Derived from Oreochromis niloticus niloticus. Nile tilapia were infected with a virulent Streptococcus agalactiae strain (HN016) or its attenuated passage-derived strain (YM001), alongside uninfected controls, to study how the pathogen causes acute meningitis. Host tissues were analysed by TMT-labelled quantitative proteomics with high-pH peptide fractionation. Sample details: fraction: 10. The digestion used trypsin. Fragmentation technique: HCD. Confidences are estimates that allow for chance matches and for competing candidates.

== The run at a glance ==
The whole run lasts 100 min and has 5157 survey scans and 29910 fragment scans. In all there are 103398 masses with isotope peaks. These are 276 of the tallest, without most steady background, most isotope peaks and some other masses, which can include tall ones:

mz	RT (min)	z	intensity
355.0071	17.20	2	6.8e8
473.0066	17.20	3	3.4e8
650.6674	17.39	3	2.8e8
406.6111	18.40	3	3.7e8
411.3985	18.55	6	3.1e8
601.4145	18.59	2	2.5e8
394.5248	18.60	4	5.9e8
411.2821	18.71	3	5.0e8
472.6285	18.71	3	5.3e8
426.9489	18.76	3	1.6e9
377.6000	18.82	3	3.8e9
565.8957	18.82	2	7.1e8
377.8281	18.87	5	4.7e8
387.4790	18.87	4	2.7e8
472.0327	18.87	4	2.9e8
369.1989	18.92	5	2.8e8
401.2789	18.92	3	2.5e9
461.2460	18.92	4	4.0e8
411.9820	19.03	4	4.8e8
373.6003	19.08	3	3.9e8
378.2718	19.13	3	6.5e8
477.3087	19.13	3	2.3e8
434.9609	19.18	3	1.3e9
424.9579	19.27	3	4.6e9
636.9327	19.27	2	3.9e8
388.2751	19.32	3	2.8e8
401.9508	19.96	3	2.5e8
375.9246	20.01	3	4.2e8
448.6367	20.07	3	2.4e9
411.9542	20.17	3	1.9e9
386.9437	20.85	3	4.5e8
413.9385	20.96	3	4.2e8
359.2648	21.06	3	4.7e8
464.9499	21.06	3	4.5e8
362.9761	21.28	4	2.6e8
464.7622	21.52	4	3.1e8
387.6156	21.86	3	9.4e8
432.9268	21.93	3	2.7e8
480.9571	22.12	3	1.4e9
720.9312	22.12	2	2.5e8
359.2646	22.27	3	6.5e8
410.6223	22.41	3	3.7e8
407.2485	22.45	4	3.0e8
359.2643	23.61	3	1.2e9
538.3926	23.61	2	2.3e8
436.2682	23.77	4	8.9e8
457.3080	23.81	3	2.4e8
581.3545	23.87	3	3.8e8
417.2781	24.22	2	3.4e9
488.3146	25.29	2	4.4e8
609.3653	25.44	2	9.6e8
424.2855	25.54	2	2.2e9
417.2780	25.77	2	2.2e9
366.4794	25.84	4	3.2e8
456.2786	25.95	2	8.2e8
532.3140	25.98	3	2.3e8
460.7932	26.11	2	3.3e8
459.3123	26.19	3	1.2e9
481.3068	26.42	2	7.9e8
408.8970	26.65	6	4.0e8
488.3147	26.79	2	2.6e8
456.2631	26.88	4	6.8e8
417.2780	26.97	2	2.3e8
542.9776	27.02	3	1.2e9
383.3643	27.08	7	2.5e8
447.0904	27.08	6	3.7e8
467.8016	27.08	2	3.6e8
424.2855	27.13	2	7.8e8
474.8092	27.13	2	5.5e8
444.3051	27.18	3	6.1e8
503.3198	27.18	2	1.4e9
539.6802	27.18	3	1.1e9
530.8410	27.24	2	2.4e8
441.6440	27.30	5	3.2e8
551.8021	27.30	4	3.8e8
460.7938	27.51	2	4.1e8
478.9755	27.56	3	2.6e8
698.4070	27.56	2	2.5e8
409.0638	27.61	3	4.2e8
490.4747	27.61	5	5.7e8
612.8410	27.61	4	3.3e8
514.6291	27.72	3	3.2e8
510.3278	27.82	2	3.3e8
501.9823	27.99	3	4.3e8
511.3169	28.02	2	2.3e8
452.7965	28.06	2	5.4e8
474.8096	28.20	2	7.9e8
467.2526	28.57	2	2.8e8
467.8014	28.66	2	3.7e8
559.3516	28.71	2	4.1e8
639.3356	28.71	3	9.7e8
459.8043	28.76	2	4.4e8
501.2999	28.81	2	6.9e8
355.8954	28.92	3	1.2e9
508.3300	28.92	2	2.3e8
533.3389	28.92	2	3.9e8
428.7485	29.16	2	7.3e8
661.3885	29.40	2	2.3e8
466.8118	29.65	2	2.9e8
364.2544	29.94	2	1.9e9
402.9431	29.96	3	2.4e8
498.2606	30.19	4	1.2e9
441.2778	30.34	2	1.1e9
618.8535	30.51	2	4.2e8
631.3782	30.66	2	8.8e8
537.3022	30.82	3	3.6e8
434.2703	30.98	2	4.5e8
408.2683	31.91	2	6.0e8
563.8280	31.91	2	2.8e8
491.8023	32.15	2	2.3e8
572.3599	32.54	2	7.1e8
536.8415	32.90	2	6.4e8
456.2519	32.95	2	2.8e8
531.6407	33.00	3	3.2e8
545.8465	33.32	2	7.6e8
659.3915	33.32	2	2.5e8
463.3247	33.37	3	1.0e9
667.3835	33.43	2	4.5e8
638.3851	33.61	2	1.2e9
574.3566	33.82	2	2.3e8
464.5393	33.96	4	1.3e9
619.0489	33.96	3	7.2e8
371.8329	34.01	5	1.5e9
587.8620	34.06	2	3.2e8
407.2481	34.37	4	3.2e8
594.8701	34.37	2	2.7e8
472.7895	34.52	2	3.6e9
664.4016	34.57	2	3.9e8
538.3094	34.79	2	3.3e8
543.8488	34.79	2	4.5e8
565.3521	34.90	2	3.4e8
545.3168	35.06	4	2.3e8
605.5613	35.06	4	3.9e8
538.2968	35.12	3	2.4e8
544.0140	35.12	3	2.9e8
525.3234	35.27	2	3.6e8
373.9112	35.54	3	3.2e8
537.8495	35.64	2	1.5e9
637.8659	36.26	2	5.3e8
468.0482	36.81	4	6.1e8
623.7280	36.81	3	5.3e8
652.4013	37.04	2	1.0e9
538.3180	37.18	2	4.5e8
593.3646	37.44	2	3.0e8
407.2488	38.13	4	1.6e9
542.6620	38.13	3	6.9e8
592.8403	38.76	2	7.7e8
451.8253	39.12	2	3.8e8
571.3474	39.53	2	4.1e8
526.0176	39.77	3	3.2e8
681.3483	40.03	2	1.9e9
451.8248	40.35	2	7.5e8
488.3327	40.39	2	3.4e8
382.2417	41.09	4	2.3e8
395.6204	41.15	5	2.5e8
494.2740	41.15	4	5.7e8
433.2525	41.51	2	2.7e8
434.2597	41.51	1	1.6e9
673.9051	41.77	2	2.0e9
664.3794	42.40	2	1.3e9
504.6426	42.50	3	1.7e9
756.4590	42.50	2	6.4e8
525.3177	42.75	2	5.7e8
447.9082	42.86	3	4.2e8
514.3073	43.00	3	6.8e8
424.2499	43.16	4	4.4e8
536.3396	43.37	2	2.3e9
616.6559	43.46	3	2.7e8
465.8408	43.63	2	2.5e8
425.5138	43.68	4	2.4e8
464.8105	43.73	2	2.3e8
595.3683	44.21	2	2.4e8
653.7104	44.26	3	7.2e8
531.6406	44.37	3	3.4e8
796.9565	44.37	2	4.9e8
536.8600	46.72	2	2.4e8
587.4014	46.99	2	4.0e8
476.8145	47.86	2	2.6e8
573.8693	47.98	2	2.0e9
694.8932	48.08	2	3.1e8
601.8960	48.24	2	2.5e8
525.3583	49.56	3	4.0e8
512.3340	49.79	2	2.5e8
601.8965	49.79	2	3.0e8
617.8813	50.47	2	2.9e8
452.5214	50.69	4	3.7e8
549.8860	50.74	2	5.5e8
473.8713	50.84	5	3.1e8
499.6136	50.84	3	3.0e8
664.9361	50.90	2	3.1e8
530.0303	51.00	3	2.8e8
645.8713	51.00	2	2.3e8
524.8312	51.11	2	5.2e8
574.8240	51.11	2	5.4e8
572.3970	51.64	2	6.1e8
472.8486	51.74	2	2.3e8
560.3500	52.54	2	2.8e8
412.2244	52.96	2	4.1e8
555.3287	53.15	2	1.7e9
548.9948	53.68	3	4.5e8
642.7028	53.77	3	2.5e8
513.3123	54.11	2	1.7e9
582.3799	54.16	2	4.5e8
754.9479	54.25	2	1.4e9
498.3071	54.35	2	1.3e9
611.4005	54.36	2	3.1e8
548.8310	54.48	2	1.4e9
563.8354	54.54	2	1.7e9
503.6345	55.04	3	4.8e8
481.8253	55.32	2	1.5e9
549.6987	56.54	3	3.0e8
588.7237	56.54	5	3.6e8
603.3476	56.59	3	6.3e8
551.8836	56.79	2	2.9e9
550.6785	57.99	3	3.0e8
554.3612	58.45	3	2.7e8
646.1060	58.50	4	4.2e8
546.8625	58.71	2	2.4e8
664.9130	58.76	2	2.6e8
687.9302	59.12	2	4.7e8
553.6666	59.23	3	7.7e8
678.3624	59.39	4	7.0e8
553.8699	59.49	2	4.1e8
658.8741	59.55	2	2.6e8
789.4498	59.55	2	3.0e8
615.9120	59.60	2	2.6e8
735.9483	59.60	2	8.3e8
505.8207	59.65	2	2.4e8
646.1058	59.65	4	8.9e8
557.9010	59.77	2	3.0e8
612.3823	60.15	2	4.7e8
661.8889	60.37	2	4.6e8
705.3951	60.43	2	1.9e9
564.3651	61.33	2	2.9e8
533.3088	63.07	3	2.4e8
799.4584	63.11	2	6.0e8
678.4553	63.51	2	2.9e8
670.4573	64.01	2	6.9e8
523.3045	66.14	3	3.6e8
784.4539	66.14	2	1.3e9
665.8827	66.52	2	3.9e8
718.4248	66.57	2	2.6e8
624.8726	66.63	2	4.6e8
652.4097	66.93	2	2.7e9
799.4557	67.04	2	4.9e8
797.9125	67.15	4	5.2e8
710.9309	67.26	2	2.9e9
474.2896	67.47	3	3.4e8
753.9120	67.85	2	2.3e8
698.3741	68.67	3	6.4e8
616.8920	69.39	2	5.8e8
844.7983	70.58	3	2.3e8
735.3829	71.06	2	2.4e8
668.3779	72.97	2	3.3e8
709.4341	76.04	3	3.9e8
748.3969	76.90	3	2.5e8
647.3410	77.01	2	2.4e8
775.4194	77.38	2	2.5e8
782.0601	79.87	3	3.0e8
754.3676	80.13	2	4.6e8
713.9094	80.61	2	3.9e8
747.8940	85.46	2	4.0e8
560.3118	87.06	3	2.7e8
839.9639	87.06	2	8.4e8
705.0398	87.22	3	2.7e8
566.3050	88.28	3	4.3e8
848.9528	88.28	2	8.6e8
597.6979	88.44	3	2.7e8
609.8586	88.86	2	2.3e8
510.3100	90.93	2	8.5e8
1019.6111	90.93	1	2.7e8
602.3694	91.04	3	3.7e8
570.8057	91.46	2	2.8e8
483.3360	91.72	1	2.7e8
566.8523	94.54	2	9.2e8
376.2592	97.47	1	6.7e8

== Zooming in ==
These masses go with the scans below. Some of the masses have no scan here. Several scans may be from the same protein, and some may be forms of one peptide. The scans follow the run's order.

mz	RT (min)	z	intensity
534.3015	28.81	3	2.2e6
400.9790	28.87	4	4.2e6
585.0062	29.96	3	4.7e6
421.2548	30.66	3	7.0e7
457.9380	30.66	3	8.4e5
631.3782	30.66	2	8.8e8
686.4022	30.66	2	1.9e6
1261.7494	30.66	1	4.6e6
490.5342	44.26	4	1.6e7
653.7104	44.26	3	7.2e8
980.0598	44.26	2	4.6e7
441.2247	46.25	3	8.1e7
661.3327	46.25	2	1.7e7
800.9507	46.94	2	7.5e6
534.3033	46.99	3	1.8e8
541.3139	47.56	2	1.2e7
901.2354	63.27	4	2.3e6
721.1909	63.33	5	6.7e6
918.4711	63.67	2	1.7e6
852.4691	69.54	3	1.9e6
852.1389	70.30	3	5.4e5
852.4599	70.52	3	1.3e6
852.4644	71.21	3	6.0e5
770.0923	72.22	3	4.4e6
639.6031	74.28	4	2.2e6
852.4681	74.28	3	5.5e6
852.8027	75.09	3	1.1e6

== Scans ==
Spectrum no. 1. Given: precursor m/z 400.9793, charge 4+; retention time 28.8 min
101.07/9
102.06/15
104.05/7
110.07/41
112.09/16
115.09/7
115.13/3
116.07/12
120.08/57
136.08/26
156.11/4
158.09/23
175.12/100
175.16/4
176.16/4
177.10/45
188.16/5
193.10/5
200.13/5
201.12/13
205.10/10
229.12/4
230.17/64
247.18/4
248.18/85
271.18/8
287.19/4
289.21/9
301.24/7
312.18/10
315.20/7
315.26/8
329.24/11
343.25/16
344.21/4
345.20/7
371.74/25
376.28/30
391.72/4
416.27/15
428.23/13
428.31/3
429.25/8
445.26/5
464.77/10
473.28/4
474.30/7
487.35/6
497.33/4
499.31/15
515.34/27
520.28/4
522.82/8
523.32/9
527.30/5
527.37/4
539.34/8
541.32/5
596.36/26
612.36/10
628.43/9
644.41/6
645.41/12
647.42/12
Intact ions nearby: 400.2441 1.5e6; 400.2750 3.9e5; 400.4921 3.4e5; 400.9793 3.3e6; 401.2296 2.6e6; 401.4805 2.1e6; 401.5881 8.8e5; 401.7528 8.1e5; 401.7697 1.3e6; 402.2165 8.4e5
Matches:
* [TMT6plex]-QSVEADIANLRR (confident)
Annotation: 175.12 -> y1+, 230.17 -> cleaved tag, 371.74 -> y6++, 158.09 -> y1-NH3+, 112.09 -> immonium R-NH3, 102.06 -> immonium E, 428.23 -> b2-NH3+, 612.36 -> y5-NH3+, 464.77 -> y8++, 101.07 -> immonium Q, 429.25 -> y7++, 315.20 -> y5++, 445.26 -> b2+, 527.30 -> b3-NH3+, 541.32 -> y4-NH3+, 520.28 -> y9-H2O++

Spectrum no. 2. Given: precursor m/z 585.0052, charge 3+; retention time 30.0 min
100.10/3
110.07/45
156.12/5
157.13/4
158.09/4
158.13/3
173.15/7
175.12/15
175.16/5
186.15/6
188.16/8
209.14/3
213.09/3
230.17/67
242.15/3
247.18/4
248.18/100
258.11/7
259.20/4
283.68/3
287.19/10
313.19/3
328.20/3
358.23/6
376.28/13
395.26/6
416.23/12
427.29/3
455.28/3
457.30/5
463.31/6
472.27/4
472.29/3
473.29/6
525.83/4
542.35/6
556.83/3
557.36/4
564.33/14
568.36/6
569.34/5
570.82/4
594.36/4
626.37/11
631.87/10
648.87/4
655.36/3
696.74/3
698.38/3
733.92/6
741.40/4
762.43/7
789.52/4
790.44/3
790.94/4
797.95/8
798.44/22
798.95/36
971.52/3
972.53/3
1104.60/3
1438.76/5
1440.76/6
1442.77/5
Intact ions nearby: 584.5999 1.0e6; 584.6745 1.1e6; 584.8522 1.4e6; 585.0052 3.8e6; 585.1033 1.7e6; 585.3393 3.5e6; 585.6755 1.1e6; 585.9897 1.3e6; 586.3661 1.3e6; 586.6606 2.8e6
Matches:
* [TMT6plex]-GPAAEK[TMT6plex]DYSK[TMT6plex] (probable)
Annotation: 230.17 -> cleaved tag, 564.33 -> b7++, 376.28 -> y1+, 626.37 -> y3+, 287.19 -> b1+, 733.92 -> y9++, 463.31 -> y2+, 259.20 -> a1+, 741.40 -> y4+, 655.36 -> b5+, 455.28 -> b3+, 427.29 -> a3+

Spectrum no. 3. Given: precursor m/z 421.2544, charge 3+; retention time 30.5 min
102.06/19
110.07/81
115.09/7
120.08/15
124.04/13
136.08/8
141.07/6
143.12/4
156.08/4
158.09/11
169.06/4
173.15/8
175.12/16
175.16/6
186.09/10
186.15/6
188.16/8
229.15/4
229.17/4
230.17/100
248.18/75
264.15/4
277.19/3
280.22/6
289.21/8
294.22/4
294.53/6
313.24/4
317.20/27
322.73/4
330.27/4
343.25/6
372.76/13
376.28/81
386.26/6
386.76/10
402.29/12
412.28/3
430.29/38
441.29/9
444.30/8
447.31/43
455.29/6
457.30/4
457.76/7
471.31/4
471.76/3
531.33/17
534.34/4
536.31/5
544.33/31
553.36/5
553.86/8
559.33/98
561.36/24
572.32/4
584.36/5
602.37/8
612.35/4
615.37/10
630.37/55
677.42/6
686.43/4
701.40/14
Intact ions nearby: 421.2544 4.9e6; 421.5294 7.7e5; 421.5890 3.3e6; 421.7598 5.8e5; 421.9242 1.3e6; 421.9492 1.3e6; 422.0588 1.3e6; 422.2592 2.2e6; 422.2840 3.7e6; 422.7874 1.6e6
Matches:
* [TMT6plex]-SLEAANAK[TMT6plex] (confident)
Annotation: 230.17 -> cleaved tag, 559.33 -> b3+, 376.28 -> y1+, 630.37 -> b4+, 447.31 -> y2+, 430.29 -> b2+, 544.33 -> y3-NH3+, 317.20 -> b1+, 561.36 -> y3+, 102.06 -> immonium E, 531.33 -> a3+, 701.40 -> b5+, 402.29 -> a2+, 158.09 -> internal AN-CO, 615.37 -> y4-NH3+, 186.09 -> internal AN, 602.37 -> a4+, 289.21 -> a1+, 612.35 -> b4-H2O+, 412.28 -> b2-H2O+

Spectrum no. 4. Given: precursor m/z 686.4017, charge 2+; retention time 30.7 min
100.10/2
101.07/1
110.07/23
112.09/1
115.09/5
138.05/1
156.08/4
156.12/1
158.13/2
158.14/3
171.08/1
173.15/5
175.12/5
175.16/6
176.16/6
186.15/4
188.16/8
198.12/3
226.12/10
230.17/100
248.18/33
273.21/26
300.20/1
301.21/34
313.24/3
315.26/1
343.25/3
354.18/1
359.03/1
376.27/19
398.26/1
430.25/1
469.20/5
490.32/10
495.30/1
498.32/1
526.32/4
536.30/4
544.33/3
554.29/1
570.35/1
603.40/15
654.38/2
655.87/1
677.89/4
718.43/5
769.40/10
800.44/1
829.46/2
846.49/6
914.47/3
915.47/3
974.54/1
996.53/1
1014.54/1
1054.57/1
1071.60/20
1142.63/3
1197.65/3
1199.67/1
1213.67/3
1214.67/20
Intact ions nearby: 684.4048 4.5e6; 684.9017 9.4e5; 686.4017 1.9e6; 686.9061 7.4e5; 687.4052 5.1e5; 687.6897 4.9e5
Matches:
* [TMT6plex]-APQQDLNK[TMT6plex] (confident)
Annotation: 230.17 -> cleaved tag, 301.21 -> b1+, 273.21 -> a1+, 1071.60 -> y7+, 376.27 -> y1+, 603.40 -> y3+, 490.32 -> y2+, 769.40 -> b5+, 846.49 -> y5+, 718.43 -> y4+, 469.20 -> internal PQQD, 536.30 -> y7++, 677.89 -> precursor-NH3++, 526.32 -> b3+, 654.38 -> b4+, 829.46 -> y5-NH3+, 974.54 -> y6+, 996.53 -> b7+, 1054.57 -> y7-NH3+, 398.26 -> b2+, 354.18 -> internal PQQ, 101.07 -> immonium Q, 498.32 -> a3+

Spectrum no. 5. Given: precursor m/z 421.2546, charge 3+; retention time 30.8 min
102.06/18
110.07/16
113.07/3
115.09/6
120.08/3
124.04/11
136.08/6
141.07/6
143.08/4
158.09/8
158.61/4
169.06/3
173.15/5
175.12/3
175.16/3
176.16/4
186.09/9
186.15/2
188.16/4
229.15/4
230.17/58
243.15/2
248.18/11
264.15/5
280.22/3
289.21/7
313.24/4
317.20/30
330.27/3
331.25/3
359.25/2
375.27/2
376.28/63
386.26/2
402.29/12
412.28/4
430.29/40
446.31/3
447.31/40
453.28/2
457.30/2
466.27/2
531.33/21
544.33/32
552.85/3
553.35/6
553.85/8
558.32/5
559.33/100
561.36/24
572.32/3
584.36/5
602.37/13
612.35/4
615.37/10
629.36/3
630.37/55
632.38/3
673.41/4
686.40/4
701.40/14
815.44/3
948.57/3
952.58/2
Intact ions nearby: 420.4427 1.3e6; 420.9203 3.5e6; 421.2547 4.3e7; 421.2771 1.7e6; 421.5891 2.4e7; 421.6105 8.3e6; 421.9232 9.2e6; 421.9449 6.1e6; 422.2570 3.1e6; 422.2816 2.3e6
Same precursor as scan 3 and at about the same time. The peaks in common include scan 3's b1+, b2+, b3+, b4+, b5+, y1+, y2+ and y3+.
Matches:
* [TMT6plex]-SLEAANAK[TMT6plex] (confident)
Annotation: 559.33 -> b3+, 376.28 -> y1+, 230.17 -> cleaved tag, 630.37 -> b4+, 430.29 -> b2+, 447.31 -> y2+, 544.33 -> y3-NH3+, 317.20 -> b1+, 561.36 -> y3+, 531.33 -> a3+, 102.06 -> immonium E, 701.40 -> b5+, 602.37 -> a4+, 402.29 -> a2+, 615.37 -> y4-NH3+, 186.09 -> internal AN, 158.09 -> internal AN-CO, 289.21 -> a1+, 115.09 -> internal AA-CO, 673.41 -> a5+, 612.35 -> b4-H2O+, 412.28 -> b2-H2O+, 686.40 -> y5-NH3+, 143.08 -> internal AA, 815.44 -> b6+, 359.25 -> y1-NH3+

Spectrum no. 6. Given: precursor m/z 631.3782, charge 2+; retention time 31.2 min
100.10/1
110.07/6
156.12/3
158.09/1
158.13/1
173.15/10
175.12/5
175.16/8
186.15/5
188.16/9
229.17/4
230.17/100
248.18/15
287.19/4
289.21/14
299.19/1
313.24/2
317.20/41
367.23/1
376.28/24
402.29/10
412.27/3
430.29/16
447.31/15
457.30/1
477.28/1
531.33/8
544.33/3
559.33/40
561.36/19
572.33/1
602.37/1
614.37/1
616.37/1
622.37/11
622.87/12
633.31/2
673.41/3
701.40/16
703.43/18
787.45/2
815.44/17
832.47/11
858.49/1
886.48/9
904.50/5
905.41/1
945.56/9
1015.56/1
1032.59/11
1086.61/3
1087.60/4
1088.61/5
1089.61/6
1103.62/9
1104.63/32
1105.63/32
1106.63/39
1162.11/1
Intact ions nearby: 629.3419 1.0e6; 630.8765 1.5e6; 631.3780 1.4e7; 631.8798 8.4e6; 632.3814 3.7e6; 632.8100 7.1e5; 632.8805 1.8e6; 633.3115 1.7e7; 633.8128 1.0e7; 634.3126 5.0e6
The same neutral mass as scan 5, in a different charge state and at about the same time. Recurring here: scan 5's b1+, b2+, b3+, b5+, b6+, y1+, y2+ and y3+.
Matches:
* [TMT6plex]-SLEAANAK[TMT6plex] (confident)
Annotation: 230.17 -> cleaved tag, 317.20 -> b1+, 559.33 -> b3+, 376.28 -> y1+, 561.36 -> y3+, 703.43 -> y5+, 815.44 -> b6+, 430.29 -> b2+, 701.40 -> b5+, 447.31 -> y2+, 289.21 -> a1+, 622.87 -> precursor-NH3++, 832.47 -> y6+, 622.37 -> precursor-H2O++, 402.29 -> a2+, 945.56 -> y7+, 886.48 -> b7+, 531.33 -> a3+, 673.41 -> a5+, 544.33 -> y3-NH3+, 412.27 -> b2-H2O+, 787.45 -> a6+, 858.49 -> a7+

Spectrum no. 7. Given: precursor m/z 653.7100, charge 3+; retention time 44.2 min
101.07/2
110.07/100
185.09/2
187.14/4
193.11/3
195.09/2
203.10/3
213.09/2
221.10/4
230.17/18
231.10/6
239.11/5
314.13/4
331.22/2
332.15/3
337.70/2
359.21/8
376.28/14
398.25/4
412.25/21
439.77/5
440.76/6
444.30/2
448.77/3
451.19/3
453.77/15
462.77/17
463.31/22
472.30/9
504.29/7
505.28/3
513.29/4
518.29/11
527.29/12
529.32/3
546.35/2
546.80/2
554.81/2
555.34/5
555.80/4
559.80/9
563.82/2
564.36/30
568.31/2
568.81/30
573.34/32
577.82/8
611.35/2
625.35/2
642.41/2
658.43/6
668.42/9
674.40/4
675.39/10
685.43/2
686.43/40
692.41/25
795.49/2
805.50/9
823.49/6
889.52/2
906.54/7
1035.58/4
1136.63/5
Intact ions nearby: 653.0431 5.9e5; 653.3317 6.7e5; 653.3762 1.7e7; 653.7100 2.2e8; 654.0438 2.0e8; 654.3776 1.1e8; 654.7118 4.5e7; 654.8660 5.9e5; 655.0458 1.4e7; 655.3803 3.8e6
Matches:
* [TMT6plex]-EITIHTETIQTSK[TMT6plex] (confident)
Annotation: 110.07 -> immonium H, 686.43 -> b4+, 573.34 -> b3+, 564.36 -> y3+, 692.41 -> y4+, 463.31 -> y2+, 412.25 -> b5++, 230.17 -> cleaved tag, 462.77 -> b6++, 453.77 -> b6-H2O++, 376.28 -> y1+, 527.29 -> b7++, 518.29 -> b7-H2O++, 675.39 -> y4-NH3+, 805.50 -> y5+, 668.42 -> b4-H2O+, 472.30 -> b2+, 359.21 -> b1+, 577.82 -> b8++, 906.54 -> y6+, 658.43 -> a4+, 823.49 -> b5+, 231.10 -> internal TE, 239.11 -> internal HT, 555.34 -> b3-H2O+, 1136.63 -> y8+, 1035.58 -> y7+, 221.10 -> internal HT-H2O, 314.13 -> internal TET-H2O, 674.40 -> y4-H2O+, 332.15 -> internal TET, 203.10 -> internal TE-CO, 337.70 -> y4-H2O++, 625.35 -> b9-H2O++, 213.09 -> internal TE-H2O, 101.07 -> immonium Q, 331.22 -> a1+, 444.30 -> a2+, 795.49 -> a5+, 546.35 -> y3-H2O+, 889.52 -> y6-NH3+

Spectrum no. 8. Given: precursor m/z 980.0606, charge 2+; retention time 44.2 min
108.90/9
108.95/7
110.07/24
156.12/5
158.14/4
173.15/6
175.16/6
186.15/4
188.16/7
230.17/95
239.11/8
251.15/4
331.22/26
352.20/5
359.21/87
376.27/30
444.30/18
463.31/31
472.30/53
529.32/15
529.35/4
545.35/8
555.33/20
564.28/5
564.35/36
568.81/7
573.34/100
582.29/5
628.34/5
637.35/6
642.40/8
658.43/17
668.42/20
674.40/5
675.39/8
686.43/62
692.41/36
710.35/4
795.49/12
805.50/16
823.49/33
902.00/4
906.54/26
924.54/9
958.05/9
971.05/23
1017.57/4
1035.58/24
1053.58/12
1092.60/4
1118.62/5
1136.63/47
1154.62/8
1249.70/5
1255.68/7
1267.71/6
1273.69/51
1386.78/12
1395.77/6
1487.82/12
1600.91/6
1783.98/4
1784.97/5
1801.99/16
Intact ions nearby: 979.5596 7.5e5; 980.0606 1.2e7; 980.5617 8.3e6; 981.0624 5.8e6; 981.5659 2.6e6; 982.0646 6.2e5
The same neutral mass as scan 7, in a different charge state and at about the same time. The peaks in common include scan 7's y1+, y2+, y3+, y4+, y5+, y6+, y7+ and y8+.
Matches:
* [TMT6plex]-EITIHTETIQTSK[TMT6plex] (confident)
Annotation: 573.34 -> b3+, 230.17 -> cleaved tag, 359.21 -> b1+, 686.43 -> b4+, 472.30 -> b2+, 1273.69 -> y9+, 1136.63 -> y8+, 564.35 -> y3+, 692.41 -> y4+, 823.49 -> b5+, 463.31 -> y2+, 376.27 -> y1+, 906.54 -> y6+, 331.22 -> a1+, 110.07 -> immonium H, 1035.58 -> y7+, 971.05 -> precursor-H2O++, 555.33 -> b3-H2O+, 668.42 -> b4-H2O+, 444.30 -> a2+, 658.43 -> a4+, 805.50 -> y5+, 1053.58 -> b7+, 1487.82 -> y11+, 795.49 -> a5+, 1386.78 -> y10+, 924.54 -> b6+, 545.35 -> a3+, 1154.62 -> b8+, 239.11 -> internal HT, 675.39 -> y4-NH3+, 568.81 -> b8-H2O++, 1255.68 -> y9-H2O+, 1395.77 -> b10+, 1267.71 -> b9+, 1600.91 -> y12+, 637.35 -> y9++, 1249.70 -> b9-H2O+, 628.34 -> y9-H2O++, 352.20 -> internal TIH, 1118.62 -> y8-H2O+, 674.40 -> y4-H2O+, 251.15 -> internal IH, 1017.57 -> y7-H2O+

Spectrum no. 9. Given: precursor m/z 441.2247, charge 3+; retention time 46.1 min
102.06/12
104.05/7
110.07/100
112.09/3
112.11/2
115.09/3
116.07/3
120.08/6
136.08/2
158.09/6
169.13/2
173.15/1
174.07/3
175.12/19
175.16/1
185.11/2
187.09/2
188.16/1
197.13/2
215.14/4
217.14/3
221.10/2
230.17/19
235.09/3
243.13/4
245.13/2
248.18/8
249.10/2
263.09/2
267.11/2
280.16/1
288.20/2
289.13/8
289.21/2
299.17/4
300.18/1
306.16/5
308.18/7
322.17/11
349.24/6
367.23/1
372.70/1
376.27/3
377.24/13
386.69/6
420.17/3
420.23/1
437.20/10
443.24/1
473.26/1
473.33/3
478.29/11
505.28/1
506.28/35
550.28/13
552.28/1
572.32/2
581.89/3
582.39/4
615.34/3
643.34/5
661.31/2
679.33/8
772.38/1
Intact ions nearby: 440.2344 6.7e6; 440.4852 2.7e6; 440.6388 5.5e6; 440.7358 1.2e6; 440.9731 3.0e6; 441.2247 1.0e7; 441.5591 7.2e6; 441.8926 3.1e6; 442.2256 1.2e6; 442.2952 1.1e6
Matches:
* [TMT6plex]-FEHELMMR (confident)
Annotation: 110.07 -> immonium H, 506.28 -> b2+, 230.17 -> cleaved tag, 175.12 -> y1+, 550.28 -> y4+, 377.24 -> b1+, 102.06 -> immonium E, 478.29 -> a2+, 322.17 -> b3++, 437.20 -> y3+, 679.33 -> y5+, 289.13 -> y2-NH3+, 104.05 -> immonium M, 349.24 -> a1+, 120.08 -> immonium F, 158.09 -> y1-NH3+, 386.69 -> b4++, 306.16 -> y2+, 643.34 -> b3+, 243.13 -> internal EL, 215.14 -> internal EL-CO, 235.09 -> internal MM-CO, 112.09 -> immonium R-NH3, 420.17 -> y3-NH3+, 615.34 -> a3+, 217.14 -> internal LM-CO, 661.31 -> y5-H2O+, 263.09 -> internal MM, 245.13 -> internal LM, 267.11 -> internal EH, 249.10 -> internal EH-H2O, 443.24 -> b5++, 772.38 -> b4+

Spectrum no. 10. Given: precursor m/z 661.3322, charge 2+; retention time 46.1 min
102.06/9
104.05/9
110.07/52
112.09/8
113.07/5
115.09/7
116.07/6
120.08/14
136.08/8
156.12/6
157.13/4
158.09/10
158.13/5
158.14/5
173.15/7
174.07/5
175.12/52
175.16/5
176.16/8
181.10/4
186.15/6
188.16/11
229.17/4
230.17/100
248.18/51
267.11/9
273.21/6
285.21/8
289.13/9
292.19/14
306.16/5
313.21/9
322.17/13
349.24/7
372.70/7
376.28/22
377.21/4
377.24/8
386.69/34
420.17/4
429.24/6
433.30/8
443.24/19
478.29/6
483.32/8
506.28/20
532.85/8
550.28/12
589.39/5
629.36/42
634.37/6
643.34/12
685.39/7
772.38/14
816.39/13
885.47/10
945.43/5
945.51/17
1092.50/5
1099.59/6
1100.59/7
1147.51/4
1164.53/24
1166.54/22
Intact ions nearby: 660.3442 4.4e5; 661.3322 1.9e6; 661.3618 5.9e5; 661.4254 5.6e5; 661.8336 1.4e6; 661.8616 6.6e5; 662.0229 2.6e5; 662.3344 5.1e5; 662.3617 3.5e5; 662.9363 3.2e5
Same neutral mass as scan 9, at another charge and at about the same time. Shared peaks include that scan's b2+, b3+, b4+, b4++, b5++, y1+, y2+ and y4+.
Matches:
* [TMT6plex]-FEHELMMR (confident)
Annotation: 230.17 -> cleaved tag, 110.07 -> immonium H, 175.12 -> y1+, 386.69 -> b4++, 506.28 -> b2+, 443.24 -> b5++, 772.38 -> b4+, 120.08 -> immonium F, 816.39 -> y6+, 643.34 -> b3+, 550.28 -> y4+, 158.09 -> y1-NH3+, 885.47 -> b5+, 104.05 -> immonium M, 289.13 -> y2-NH3+, 102.06 -> immonium E, 377.24 -> b1+, 112.09 -> immonium R-NH3, 349.24 -> a1+, 478.29 -> a2+, 945.43 -> y7+, 306.16 -> y2+, 420.17 -> y3-NH3+

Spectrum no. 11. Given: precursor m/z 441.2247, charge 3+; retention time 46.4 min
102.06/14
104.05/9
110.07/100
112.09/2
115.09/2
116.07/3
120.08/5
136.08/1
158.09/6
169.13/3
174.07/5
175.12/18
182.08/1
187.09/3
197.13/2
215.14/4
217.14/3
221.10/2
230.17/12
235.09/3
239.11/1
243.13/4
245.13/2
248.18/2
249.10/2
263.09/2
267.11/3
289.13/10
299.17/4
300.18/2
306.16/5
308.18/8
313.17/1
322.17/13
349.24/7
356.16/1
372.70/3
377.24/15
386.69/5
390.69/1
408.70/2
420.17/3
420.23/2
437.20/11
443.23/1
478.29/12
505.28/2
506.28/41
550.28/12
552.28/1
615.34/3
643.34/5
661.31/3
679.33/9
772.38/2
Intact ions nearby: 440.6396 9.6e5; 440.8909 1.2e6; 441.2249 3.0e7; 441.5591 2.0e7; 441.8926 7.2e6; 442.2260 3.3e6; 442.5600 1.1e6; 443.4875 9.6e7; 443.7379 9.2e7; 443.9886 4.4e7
The same precursor as scan 9 and at about the same time. The peaks in common include scan 9's b4+, b4++, b5++, y1+, y2+, y3+, y4+ and y5+.
Matches:
* [TMT6plex]-FEHELMMR (confident)
Annotation: 110.07 -> immonium H, 506.28 -> b2+, 175.12 -> y1+, 377.24 -> b1+, 102.06 -> immonium E, 322.17 -> b3++, 230.17 -> cleaved tag, 550.28 -> y4+, 478.29 -> a2+, 437.20 -> y3+, 289.13 -> y2-NH3+, 679.33 -> y5+, 104.05 -> immonium M, 349.24 -> a1+, 158.09 -> y1-NH3+, 386.69 -> b4++, 643.34 -> b3+, 120.08 -> immonium F, 306.16 -> y2+, 243.13 -> internal EL, 215.14 -> internal EL-CO, 235.09 -> internal MM-CO, 420.17 -> y3-NH3+, 615.34 -> a3+, 661.31 -> y5-H2O+, 217.14 -> internal LM-CO, 267.11 -> internal EH, 112.09 -> immonium R-NH3, 263.09 -> internal MM, 249.10 -> internal EH-H2O, 245.13 -> internal LM, 772.38 -> b4+, 408.70 -> y6++, 443.23 -> b5++, 313.17 -> b3-H2O++, 239.11 -> internal EH-CO

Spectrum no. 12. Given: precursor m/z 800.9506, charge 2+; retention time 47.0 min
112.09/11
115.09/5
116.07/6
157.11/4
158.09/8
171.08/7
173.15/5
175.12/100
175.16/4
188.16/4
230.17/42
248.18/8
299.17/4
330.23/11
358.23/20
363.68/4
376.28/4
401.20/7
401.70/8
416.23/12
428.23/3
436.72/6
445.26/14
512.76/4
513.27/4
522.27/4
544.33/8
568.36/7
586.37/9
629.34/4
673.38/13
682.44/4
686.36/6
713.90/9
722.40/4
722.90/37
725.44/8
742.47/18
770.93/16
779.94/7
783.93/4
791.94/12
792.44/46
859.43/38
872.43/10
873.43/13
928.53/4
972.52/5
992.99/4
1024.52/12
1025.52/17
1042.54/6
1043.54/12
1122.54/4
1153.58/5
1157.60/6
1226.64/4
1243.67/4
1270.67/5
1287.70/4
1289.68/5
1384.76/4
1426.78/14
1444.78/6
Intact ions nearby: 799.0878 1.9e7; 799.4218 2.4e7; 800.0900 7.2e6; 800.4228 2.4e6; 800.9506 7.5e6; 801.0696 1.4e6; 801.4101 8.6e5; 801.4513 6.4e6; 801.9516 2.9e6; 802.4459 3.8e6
Matches:
* [TMT6plex]-QSVEADIANLRR (confident)
Annotation: 175.12 -> y1+, 792.44 -> precursor-NH3++, 230.17 -> cleaved tag, 859.43 -> b6+, 358.23 -> b1+, 742.47 -> y6+, 445.26 -> b2+, 1426.78 -> b11+, 673.38 -> b4+, 791.94 -> precursor-H2O++, 330.23 -> a1+, 112.09 -> immonium R-NH3, 713.90 -> b11++, 158.09 -> y1-NH3+, 725.44 -> y6-NH3+, 544.33 -> b3+, 1157.60 -> b9+, 972.52 -> b7+, 1270.67 -> b10+, 1226.64 -> y11-NH3+, 1243.67 -> y11+, 928.53 -> y8+, 299.17 -> internal IAN, 157.11 -> y1-H2O+, 428.23 -> b2-NH3+

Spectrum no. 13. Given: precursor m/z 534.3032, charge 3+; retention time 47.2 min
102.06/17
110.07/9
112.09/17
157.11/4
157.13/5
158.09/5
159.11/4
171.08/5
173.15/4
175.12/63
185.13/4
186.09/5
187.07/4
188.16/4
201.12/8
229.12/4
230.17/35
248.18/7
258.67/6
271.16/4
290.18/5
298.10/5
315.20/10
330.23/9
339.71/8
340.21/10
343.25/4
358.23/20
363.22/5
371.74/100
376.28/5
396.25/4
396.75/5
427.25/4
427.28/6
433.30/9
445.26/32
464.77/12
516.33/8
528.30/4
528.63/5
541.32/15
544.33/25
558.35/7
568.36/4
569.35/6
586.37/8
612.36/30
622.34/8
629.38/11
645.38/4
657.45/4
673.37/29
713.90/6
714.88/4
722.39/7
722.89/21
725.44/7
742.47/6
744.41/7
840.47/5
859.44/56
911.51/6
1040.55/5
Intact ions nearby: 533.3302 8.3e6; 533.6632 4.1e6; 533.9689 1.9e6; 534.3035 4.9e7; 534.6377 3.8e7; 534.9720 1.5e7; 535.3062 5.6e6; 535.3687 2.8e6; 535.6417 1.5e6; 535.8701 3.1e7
The same neutral mass as scan 1, in a different charge state, but 18 min later. Recurring here: scan 1's b2+, y1+, y5++, y6++ and y8++.
Matches:
* [TMT6plex]-QSVEADIANLRR (confident)
Annotation: 371.74 -> y6++, 175.12 -> y1+, 859.44 -> b6+, 230.17 -> cleaved tag, 445.26 -> b2+, 612.36 -> y5-NH3+, 673.37 -> b4+, 544.33 -> b3+, 358.23 -> b1+, 102.06 -> immonium E, 112.09 -> immonium R-NH3, 541.32 -> y4-NH3+, 464.77 -> y8++, 629.38 -> y5+, 315.20 -> y5++, 330.23 -> a1+, 516.33 -> a3+, 201.12 -> internal VE-CO, 622.34 -> y11++, 725.44 -> y6-NH3+, 744.41 -> b5+, 558.35 -> y4+, 911.51 -> y8-NH3+, 742.47 -> y6+, 427.28 -> y3-NH3+, 713.90 -> b11++, 840.47 -> y7-NH3+, 1040.55 -> y9-NH3+, 158.09 -> y1-NH3+, 186.09 -> internal AN, 528.63 -> precursor-NH3+++, 157.13 -> internal IA-CO, 363.22 -> y6-NH3++, 229.12 -> internal VE, 185.13 -> internal IA, 271.16 -> y4-NH3++, 645.38 -> a4+, 427.25 -> b2-H2O+, 157.11 -> y1-H2O+, 528.30 -> precursor-H2O+++, 187.07 -> internal AD

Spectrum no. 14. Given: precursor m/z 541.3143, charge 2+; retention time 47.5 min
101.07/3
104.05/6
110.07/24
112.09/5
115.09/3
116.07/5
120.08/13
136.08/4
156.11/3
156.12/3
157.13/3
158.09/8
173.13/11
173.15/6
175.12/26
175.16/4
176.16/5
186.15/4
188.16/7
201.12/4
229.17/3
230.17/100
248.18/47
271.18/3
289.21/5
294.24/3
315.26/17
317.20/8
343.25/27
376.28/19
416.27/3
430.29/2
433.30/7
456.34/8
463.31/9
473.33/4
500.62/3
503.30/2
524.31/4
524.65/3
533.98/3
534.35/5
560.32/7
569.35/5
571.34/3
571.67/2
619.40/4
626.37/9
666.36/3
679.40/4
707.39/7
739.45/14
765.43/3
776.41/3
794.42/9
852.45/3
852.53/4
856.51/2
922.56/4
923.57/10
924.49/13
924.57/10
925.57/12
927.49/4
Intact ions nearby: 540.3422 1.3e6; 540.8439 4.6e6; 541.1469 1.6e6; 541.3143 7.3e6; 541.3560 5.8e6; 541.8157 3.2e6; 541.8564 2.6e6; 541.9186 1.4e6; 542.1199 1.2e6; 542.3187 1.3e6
Matches:
* [TMT6plex]-SVSGFSLR (confident)
Annotation: 230.17 -> cleaved tag, 175.12 -> y1+, 120.08 -> immonium F, 794.42 -> b6+, 158.09 -> y1-NH3+, 317.20 -> b1+, 707.39 -> b5+, 560.32 -> b4+, 289.21 -> a1+, 112.09 -> immonium R-NH3, 679.40 -> a5+, 765.43 -> y7+, 776.41 -> b6-H2O+, 416.27 -> b2+, 666.36 -> y6+, 271.18 -> y2-NH3+, 503.30 -> b3+

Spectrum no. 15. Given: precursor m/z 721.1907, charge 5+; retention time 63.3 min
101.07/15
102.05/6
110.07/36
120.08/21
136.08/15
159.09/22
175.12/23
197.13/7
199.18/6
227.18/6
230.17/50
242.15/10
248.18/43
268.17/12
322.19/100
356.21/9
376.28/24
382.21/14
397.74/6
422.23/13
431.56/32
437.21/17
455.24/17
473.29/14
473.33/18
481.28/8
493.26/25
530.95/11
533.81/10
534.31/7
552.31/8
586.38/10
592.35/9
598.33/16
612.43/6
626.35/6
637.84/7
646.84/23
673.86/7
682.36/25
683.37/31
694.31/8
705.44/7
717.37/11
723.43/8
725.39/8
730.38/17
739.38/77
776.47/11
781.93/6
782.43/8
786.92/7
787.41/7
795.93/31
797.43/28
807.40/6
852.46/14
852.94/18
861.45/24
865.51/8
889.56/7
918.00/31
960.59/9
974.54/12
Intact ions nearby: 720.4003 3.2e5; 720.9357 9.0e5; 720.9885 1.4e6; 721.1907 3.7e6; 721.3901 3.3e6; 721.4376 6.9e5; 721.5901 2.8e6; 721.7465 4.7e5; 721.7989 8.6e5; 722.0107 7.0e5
Matches:
* DK[TMT6plex]IHAATM[Oxidation]ENANILLQIDNSK[TMT6plex]LAADDFR (confident)
Annotation: 322.19 -> y2+, 230.17 -> cleaved tag, 110.07 -> immonium H, 918.00 -> y14++, 683.37 -> y10++, 797.43 -> y12++, 861.45 -> y13++, 175.12 -> y1+, 120.08 -> immonium F, 852.94 -> y13-NH3++, 437.21 -> y3+, 101.07 -> immonium Q, 473.29 -> b2+, 974.54 -> y15++, 586.38 -> b3+, 694.31 -> y6+, 723.43 -> b4+, 865.51 -> b6+, 102.05 -> immonium E, 807.40 -> y7+, 626.35 -> y9++, 397.74 -> b5++

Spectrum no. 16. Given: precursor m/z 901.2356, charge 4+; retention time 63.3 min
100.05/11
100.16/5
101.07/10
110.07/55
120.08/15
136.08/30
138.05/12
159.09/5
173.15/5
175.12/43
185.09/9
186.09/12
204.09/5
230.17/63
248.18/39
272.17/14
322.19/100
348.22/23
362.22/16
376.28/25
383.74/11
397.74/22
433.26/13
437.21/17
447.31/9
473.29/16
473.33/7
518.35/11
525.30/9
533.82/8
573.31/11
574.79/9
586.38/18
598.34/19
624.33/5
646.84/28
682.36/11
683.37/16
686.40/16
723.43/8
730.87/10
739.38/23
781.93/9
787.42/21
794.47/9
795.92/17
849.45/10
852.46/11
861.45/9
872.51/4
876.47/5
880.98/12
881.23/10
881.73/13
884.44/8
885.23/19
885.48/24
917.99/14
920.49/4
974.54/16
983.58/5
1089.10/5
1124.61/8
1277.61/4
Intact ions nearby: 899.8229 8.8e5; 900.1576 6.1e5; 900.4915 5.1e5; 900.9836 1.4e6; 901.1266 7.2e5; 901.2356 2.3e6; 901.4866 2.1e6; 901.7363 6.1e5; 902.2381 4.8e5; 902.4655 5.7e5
Same neutral mass as scan 15, in a different charge state and at about the same time. The peaks in common include scan 15's b5++, y1+, y2+, y3+, y10++, y13++, y14++ and y15++.
Matches:
* DK[TMT6plex]IHAATM[Oxidation]ENANILLQIDNSK[TMT6plex]LAADDFR (probable)
Annotation: 322.19 -> y2+, 230.17 -> cleaved tag, 110.07 -> immonium H, 175.12 -> y1+, 885.48 -> precursor-CH4SO++++ M+1, 397.74 -> b5++, 885.23 -> precursor-CH4SO++++, 586.38 -> b3+, 437.21 -> y3+, 683.37 -> y10++, 974.54 -> y15++, 473.29 -> b2+, 362.22 -> b4++, 120.08 -> immonium F, 917.99 -> y14++, 433.26 -> b6++, 186.09 -> internal NA, 101.07 -> immonium Q, 794.47 -> b5+, 861.45 -> y13++, 723.43 -> b4+

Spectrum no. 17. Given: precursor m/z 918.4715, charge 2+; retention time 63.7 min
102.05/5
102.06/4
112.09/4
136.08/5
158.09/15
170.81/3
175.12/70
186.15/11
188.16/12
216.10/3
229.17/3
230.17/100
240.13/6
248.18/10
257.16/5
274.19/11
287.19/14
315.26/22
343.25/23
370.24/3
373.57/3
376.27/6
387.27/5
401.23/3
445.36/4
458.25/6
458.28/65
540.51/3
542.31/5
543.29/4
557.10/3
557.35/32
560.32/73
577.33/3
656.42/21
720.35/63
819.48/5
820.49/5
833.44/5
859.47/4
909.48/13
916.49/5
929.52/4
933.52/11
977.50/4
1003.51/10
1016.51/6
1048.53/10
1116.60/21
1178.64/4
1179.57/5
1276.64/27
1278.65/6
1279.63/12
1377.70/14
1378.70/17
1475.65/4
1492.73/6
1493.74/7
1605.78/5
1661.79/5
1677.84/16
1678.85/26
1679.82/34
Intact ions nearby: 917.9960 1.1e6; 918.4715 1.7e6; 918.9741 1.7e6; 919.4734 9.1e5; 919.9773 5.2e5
Matches:
* [TMT6plex]-GGGGFDLSGALDQGTVR (confident)
Annotation: 230.17 -> cleaved tag, 560.32 -> y5+, 175.12 -> y1+, 720.35 -> b6+, 1276.64 -> b12+, 1116.60 -> y11+, 1378.70 -> y13+, 158.09 -> y1-NH3+, 287.19 -> b1+, 909.48 -> precursor-H2O++, 274.19 -> y2+, 1048.53 -> b10+, 1493.74 -> y15+ M+1, 1492.73 -> y15+, 458.25 -> b4+, 833.44 -> b7+, 257.16 -> y2-NH3+, 916.49 -> y9+, 542.31 -> y5-H2O+, 112.09 -> immonium R-NH3, 543.29 -> y5-NH3+, 859.47 -> y8+, 401.23 -> b3+, 216.10 -> internal SGA

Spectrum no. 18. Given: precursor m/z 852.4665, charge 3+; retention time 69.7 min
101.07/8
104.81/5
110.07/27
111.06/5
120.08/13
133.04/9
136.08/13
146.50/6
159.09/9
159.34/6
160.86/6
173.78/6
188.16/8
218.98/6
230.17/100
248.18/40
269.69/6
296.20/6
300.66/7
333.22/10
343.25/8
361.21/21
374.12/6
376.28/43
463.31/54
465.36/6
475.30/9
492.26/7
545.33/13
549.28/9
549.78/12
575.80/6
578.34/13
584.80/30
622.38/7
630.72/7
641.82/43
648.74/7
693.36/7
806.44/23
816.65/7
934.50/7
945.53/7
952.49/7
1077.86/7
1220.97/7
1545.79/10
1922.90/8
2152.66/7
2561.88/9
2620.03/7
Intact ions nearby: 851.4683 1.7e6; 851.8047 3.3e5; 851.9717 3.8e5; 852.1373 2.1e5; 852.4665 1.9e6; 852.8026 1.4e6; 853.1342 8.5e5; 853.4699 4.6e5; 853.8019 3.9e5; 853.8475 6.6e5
Matches:
* [TMT6plex]-IHAATMENANILLQIDN[Deamidated]SK[TMT6plex] (confident)
Annotation: 230.17 -> cleaved tag, 463.31 -> y2+, 641.82 -> b10++, 376.28 -> y1+, 584.80 -> b9++, 110.07 -> immonium H, 806.44 -> y5+, 578.34 -> y3+, 549.78 -> b8++ M+1, 549.28 -> b8++, 101.07 -> immonium Q, 343.25 -> b1+, 492.26 -> b7++, 934.50 -> y6+, 622.38 -> b4+, 693.36 -> y4+, 575.80 -> b9-H2O++

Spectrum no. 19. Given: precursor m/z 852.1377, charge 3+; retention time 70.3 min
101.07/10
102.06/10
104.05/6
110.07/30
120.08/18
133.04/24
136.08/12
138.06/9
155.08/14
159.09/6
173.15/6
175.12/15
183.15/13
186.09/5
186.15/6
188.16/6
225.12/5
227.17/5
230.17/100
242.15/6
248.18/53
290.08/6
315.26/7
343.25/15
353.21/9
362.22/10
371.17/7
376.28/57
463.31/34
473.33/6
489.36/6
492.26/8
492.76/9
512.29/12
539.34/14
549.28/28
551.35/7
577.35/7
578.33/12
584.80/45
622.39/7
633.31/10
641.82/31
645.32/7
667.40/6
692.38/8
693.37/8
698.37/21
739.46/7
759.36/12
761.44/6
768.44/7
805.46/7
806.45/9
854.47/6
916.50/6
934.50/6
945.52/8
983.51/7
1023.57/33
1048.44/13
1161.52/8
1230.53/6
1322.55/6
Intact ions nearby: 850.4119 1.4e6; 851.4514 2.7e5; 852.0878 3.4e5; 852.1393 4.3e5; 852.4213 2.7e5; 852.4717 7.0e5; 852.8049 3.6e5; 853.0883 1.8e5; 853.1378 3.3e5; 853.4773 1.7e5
Compared with scan 18, the neutral mass is about 0.99 Da lighter. Shared peaks include that scan's b1+, b4+, b7++, b8++, b9++, b10++, y1+ and y2+. Moved by the same mass: that scan's y3+ to 577.35, y4+ to 692.38, y5+ to 805.46.
Matches:
* [TMT6plex]-IHAATMENANILLQIDNSK[TMT6plex] (confident)
Annotation: 230.17 -> cleaved tag, 376.28 -> y1+, 584.80 -> b9++, 463.31 -> y2+, 641.82 -> b10++, 110.07 -> immonium H, 549.28 -> b8++, 698.37 -> b11++, 343.25 -> b1+, 102.06 -> immonium E, 362.22 -> b5++, 633.31 -> b10-NH3++, 101.07 -> immonium Q, 492.76 -> b7++ M+1, 353.21 -> b5-H2O++, 692.38 -> y4+, 492.26 -> b7++, 805.46 -> y5+, 983.51 -> b7+, 577.35 -> y3+, 622.39 -> b4+, 315.26 -> a1+, 551.35 -> b3+, 104.05 -> immonium M, 916.50 -> y14++, 242.15 -> internal LQ, 854.47 -> b6+, 227.17 -> internal IL, 186.09 -> internal NA

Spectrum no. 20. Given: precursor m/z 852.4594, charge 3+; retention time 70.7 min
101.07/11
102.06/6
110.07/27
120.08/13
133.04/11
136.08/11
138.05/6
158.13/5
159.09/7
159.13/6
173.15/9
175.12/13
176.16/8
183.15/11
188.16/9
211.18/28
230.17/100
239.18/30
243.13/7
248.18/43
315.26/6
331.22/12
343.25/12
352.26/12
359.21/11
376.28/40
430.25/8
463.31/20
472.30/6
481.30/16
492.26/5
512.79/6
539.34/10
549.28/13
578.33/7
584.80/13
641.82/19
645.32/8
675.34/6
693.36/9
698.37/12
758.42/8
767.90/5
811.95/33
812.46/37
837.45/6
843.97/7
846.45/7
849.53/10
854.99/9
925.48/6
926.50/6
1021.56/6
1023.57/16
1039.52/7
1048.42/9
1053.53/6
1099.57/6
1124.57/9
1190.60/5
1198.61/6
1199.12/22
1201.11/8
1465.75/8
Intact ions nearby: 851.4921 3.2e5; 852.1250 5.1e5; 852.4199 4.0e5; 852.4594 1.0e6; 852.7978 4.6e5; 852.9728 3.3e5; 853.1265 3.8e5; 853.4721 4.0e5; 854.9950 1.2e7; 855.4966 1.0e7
The same precursor as scan 18. Shared peaks include scan 18's b7++, b8++, b9++, b10++, y1+, y2+, y3+ and y4+.
Matches:
* [TMT6plex]-IHAATMENANILLQIDN[Deamidated]SK[TMT6plex] (probable)
Annotation: 230.17 -> cleaved tag, 376.28 -> y1+, 110.07 -> immonium H, 463.31 -> y2+, 641.82 -> b10++, 549.28 -> b8++, 584.80 -> b9++, 343.25 -> b1+, 698.37 -> b11++, 101.07 -> immonium Q, 693.36 -> y4+, 578.33 -> y3+, 102.06 -> immonium E, 315.26 -> a1+, 492.26 -> b7++

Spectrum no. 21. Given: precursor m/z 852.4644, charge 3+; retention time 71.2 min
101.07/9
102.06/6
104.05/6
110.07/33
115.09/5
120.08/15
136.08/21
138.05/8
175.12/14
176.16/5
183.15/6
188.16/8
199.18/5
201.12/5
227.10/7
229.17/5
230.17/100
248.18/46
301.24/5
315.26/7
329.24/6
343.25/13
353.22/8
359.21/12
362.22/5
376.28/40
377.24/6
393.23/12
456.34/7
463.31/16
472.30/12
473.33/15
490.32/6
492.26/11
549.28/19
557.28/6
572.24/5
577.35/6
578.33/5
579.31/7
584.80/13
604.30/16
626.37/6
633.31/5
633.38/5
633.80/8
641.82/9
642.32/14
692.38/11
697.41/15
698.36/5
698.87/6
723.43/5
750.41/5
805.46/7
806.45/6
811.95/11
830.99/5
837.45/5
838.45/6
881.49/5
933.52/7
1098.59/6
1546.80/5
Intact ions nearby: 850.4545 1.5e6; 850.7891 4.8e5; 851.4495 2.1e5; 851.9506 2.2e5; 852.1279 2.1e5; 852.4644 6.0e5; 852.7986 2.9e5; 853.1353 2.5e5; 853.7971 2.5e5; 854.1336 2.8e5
Same precursor as scan 18. A modification may sit on another residue here, which would move the fragments between the two sites. Recurring here: that scan's b1+, b7++, b8++, b9++, y1+ and y2+.
Matches:
* [TMT6plex]-IHAATMENAN[Deamidated]ILLQIDNSK[TMT6plex] (probable)
* [TMT6plex]-IHAATMENANILLQIDNSK[TMT6plex] as its M+1 isotope (unlikely)
The 1 Da shift has two readings: isotope or deamidation.
Annotation (best match): 230.17 -> cleaved tag, 376.28 -> y1+, 110.07 -> immonium H, 549.28 -> b8++, 463.31 -> y2+, 642.32 -> b10++, 584.80 -> b9++, 343.25 -> b1+, 811.95 -> b13++, 492.26 -> b7++, 692.38 -> y4+, 101.07 -> immonium Q, 353.22 -> b5-H2O++, 633.80 -> b10-NH3++, 315.26 -> a1+, 805.46 -> y5+, 933.52 -> y6+, 577.35 -> y3+, 102.06 -> immonium E, 698.87 -> b11++, 104.05 -> immonium M, 723.43 -> b5+, 633.31 -> b10-H2O++, 362.22 -> b5++

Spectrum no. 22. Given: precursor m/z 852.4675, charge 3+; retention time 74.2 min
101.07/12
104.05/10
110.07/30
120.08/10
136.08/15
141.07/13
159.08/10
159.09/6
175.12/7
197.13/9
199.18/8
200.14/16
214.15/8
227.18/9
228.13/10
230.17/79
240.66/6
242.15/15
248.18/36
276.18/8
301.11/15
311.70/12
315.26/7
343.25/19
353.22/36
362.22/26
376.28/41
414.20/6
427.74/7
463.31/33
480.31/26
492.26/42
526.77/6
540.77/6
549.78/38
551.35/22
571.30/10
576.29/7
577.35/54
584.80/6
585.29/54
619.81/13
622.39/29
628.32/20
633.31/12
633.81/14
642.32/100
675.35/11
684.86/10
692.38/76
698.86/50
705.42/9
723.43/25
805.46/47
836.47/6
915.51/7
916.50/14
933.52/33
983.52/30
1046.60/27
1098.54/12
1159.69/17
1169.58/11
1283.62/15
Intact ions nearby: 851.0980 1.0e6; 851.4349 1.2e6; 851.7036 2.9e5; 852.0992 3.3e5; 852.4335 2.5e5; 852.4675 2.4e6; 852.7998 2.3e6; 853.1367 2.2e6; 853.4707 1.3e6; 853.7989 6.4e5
Same precursor as scan 18, but 4 min later. A modification may sit on another residue here, which would move the fragments between the two sites. Shared peaks include that scan's b1+, b4+, b7++, y1+ and y2+.
Matches:
* [TMT6plex]-IHAATMEN[Deamidated]ANILLQIDNSK[TMT6plex] (confident)
Annotation: 642.32 -> b10++, 230.17 -> cleaved tag, 692.38 -> y4+, 577.35 -> y3+, 585.29 -> b9++, 698.86 -> b11++, 805.46 -> y5+, 492.26 -> b7++, 376.28 -> y1+, 549.78 -> b8++, 353.22 -> b5-H2O++, 933.52 -> y6+, 463.31 -> y2+, 983.52 -> b7+, 110.07 -> immonium H, 622.39 -> b4+, 1046.60 -> y7+, 362.22 -> b5++, 480.31 -> b2+, 723.43 -> b5+, 551.35 -> b3+, 343.25 -> b1+, 1159.69 -> y8+, 200.14 -> internal NI-CO, 1283.62 -> b10+, 242.15 -> internal LQ, 301.11 -> internal N[Deamidated]AN, 633.81 -> b10-NH3++, 916.50 -> y6-NH3+, 1098.54 -> b8+, 311.70 -> b4++, 633.31 -> b10-H2O++, 101.07 -> immonium Q, 675.35 -> y4-NH3+, 1169.58 -> b9+, 104.05 -> immonium M, 228.13 -> internal NI, 705.42 -> b5-H2O+, 227.18 -> internal IL, 276.18 -> b3++, 214.15 -> internal LQ-CO, 199.18 -> internal IL-CO, 427.74 -> b6++, 915.51 -> y6-H2O+, 315.26 -> a1+, 576.29 -> b9-H2O++, 240.66 -> b2++, 836.47 -> b6-H2O+, 414.20 -> internal N[Deamidated]ANI, 540.77 -> b8-H2O++

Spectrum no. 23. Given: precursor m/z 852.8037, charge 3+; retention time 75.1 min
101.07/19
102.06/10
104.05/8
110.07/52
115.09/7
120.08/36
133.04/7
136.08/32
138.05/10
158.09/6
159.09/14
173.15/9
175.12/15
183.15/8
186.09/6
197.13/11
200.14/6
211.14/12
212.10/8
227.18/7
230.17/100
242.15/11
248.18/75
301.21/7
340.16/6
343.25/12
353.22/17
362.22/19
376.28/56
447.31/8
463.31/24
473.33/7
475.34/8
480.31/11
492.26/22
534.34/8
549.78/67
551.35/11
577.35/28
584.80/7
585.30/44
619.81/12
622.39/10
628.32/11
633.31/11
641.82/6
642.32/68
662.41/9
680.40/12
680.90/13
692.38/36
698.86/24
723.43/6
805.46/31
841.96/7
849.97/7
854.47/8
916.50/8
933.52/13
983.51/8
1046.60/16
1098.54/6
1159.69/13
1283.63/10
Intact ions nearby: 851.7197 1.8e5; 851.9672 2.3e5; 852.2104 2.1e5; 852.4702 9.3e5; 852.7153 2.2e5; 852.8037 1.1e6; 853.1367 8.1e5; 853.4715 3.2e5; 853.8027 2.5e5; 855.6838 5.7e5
Matches:
* [TMT6plex]-IHAATMEN[Deamidated]ANILLQIDNSK[TMT6plex] as its M+1 isotope (probable)
Annotation: 230.17 -> cleaved tag, 642.32 -> b10++, 549.78 -> b8++, 376.28 -> y1+, 110.07 -> immonium H, 585.30 -> b9++, 692.38 -> y4+, 805.46 -> y5+, 577.35 -> y3+, 463.31 -> y2+, 698.86 -> b11++, 492.26 -> b7++, 101.07 -> immonium Q, 362.22 -> b5++, 353.22 -> b5-H2O++, 1046.60 -> y7+, 933.52 -> y6+, 1159.69 -> y8+, 343.25 -> b1+, 480.31 -> b2+, 633.31 -> b10-H2O++, 551.35 -> b3+, 242.15 -> internal LQ, 622.39 -> b4+, 102.06 -> immonium E, 1283.63 -> b10+, 104.05 -> immonium M, 854.47 -> b6+, 916.50 -> y6-NH3+, 983.51 -> b7+, 227.18 -> internal IL, 723.43 -> b5+, 158.09 -> internal AN-CO, 186.09 -> internal AN, 1098.54 -> b8+

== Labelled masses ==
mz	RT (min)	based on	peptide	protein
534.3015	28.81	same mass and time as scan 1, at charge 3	[TMT6plex]-QSVEADIANLRR	KRT19
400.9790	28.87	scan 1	[TMT6plex]-QSVEADIANLRR	KRT19
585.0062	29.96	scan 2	[TMT6plex]-GPAAEK[TMT6plex]DYSK[TMT6plex]	KRT19
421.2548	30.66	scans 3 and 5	[TMT6plex]-SLEAANAK[TMT6plex]	KRT19
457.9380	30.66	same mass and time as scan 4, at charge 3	[TMT6plex]-APQQDLNK[TMT6plex]	KRT19
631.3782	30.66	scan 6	[TMT6plex]-SLEAANAK[TMT6plex]	KRT19
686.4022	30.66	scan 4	[TMT6plex]-APQQDLNK[TMT6plex]	KRT19
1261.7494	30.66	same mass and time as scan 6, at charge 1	[TMT6plex]-SLEAANAK[TMT6plex]	KRT19
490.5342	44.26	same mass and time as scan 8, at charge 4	[TMT6plex]-EITIHTETIQTSK[TMT6plex]	KRT19
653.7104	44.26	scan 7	[TMT6plex]-EITIHTETIQTSK[TMT6plex]	KRT19
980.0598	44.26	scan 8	[TMT6plex]-EITIHTETIQTSK[TMT6plex]	KRT19
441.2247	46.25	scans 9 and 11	[TMT6plex]-FEHELMMR	KRT19
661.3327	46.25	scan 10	[TMT6plex]-FEHELMMR	KRT19
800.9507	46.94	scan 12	[TMT6plex]-QSVEADIANLRR	KRT19
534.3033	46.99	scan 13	[TMT6plex]-QSVEADIANLRR	KRT19
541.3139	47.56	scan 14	[TMT6plex]-SVSGFSLR	KRT19
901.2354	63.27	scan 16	DK[TMT6plex]IHAATM[Oxidation]ENANILLQIDNSK[TMT6plex]LAADDFR	KRT19
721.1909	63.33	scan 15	DK[TMT6plex]IHAATM[Oxidation]ENANILLQIDNSK[TMT6plex]LAADDFR	KRT19
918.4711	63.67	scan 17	[TMT6plex]-GGGGFDLSGALDQGTVR	KRT19
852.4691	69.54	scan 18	[TMT6plex]-IHAATMENANILLQIDN[Deamidated]SK[TMT6plex]	KRT19
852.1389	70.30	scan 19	[TMT6plex]-IHAATMENANILLQIDNSK[TMT6plex]	KRT19
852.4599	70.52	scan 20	[TMT6plex]-IHAATMENANILLQIDN[Deamidated]SK[TMT6plex]	KRT19
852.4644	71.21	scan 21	[TMT6plex]-IHAATMENAN[Deamidated]ILLQIDNSK[TMT6plex]	KRT19
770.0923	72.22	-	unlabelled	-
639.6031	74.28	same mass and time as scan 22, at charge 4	[TMT6plex]-IHAATMEN[Deamidated]ANILLQIDNSK[TMT6plex]	KRT19
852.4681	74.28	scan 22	[TMT6plex]-IHAATMEN[Deamidated]ANILLQIDNSK[TMT6plex]	KRT19
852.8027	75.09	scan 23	[TMT6plex]-IHAATMEN[Deamidated]ANILLQIDNSK[TMT6plex] as its M+1 isotope	KRT19

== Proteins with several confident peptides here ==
- Scans 1, 2, 3, 4, 5, 6, 7, 8, 9, 10, 11, 12, 13, 14, 15, 16, 17, 18, 19, 20, 21, 22 and 23: 10 peptides of Si:ch211-156l18.7 (KRT19, A0A669C559). These scans cover residues 27-34, 62-78, 101-108, 121-130, 140-167, 170-189, 241-248 and 282-294 of its 435 residues.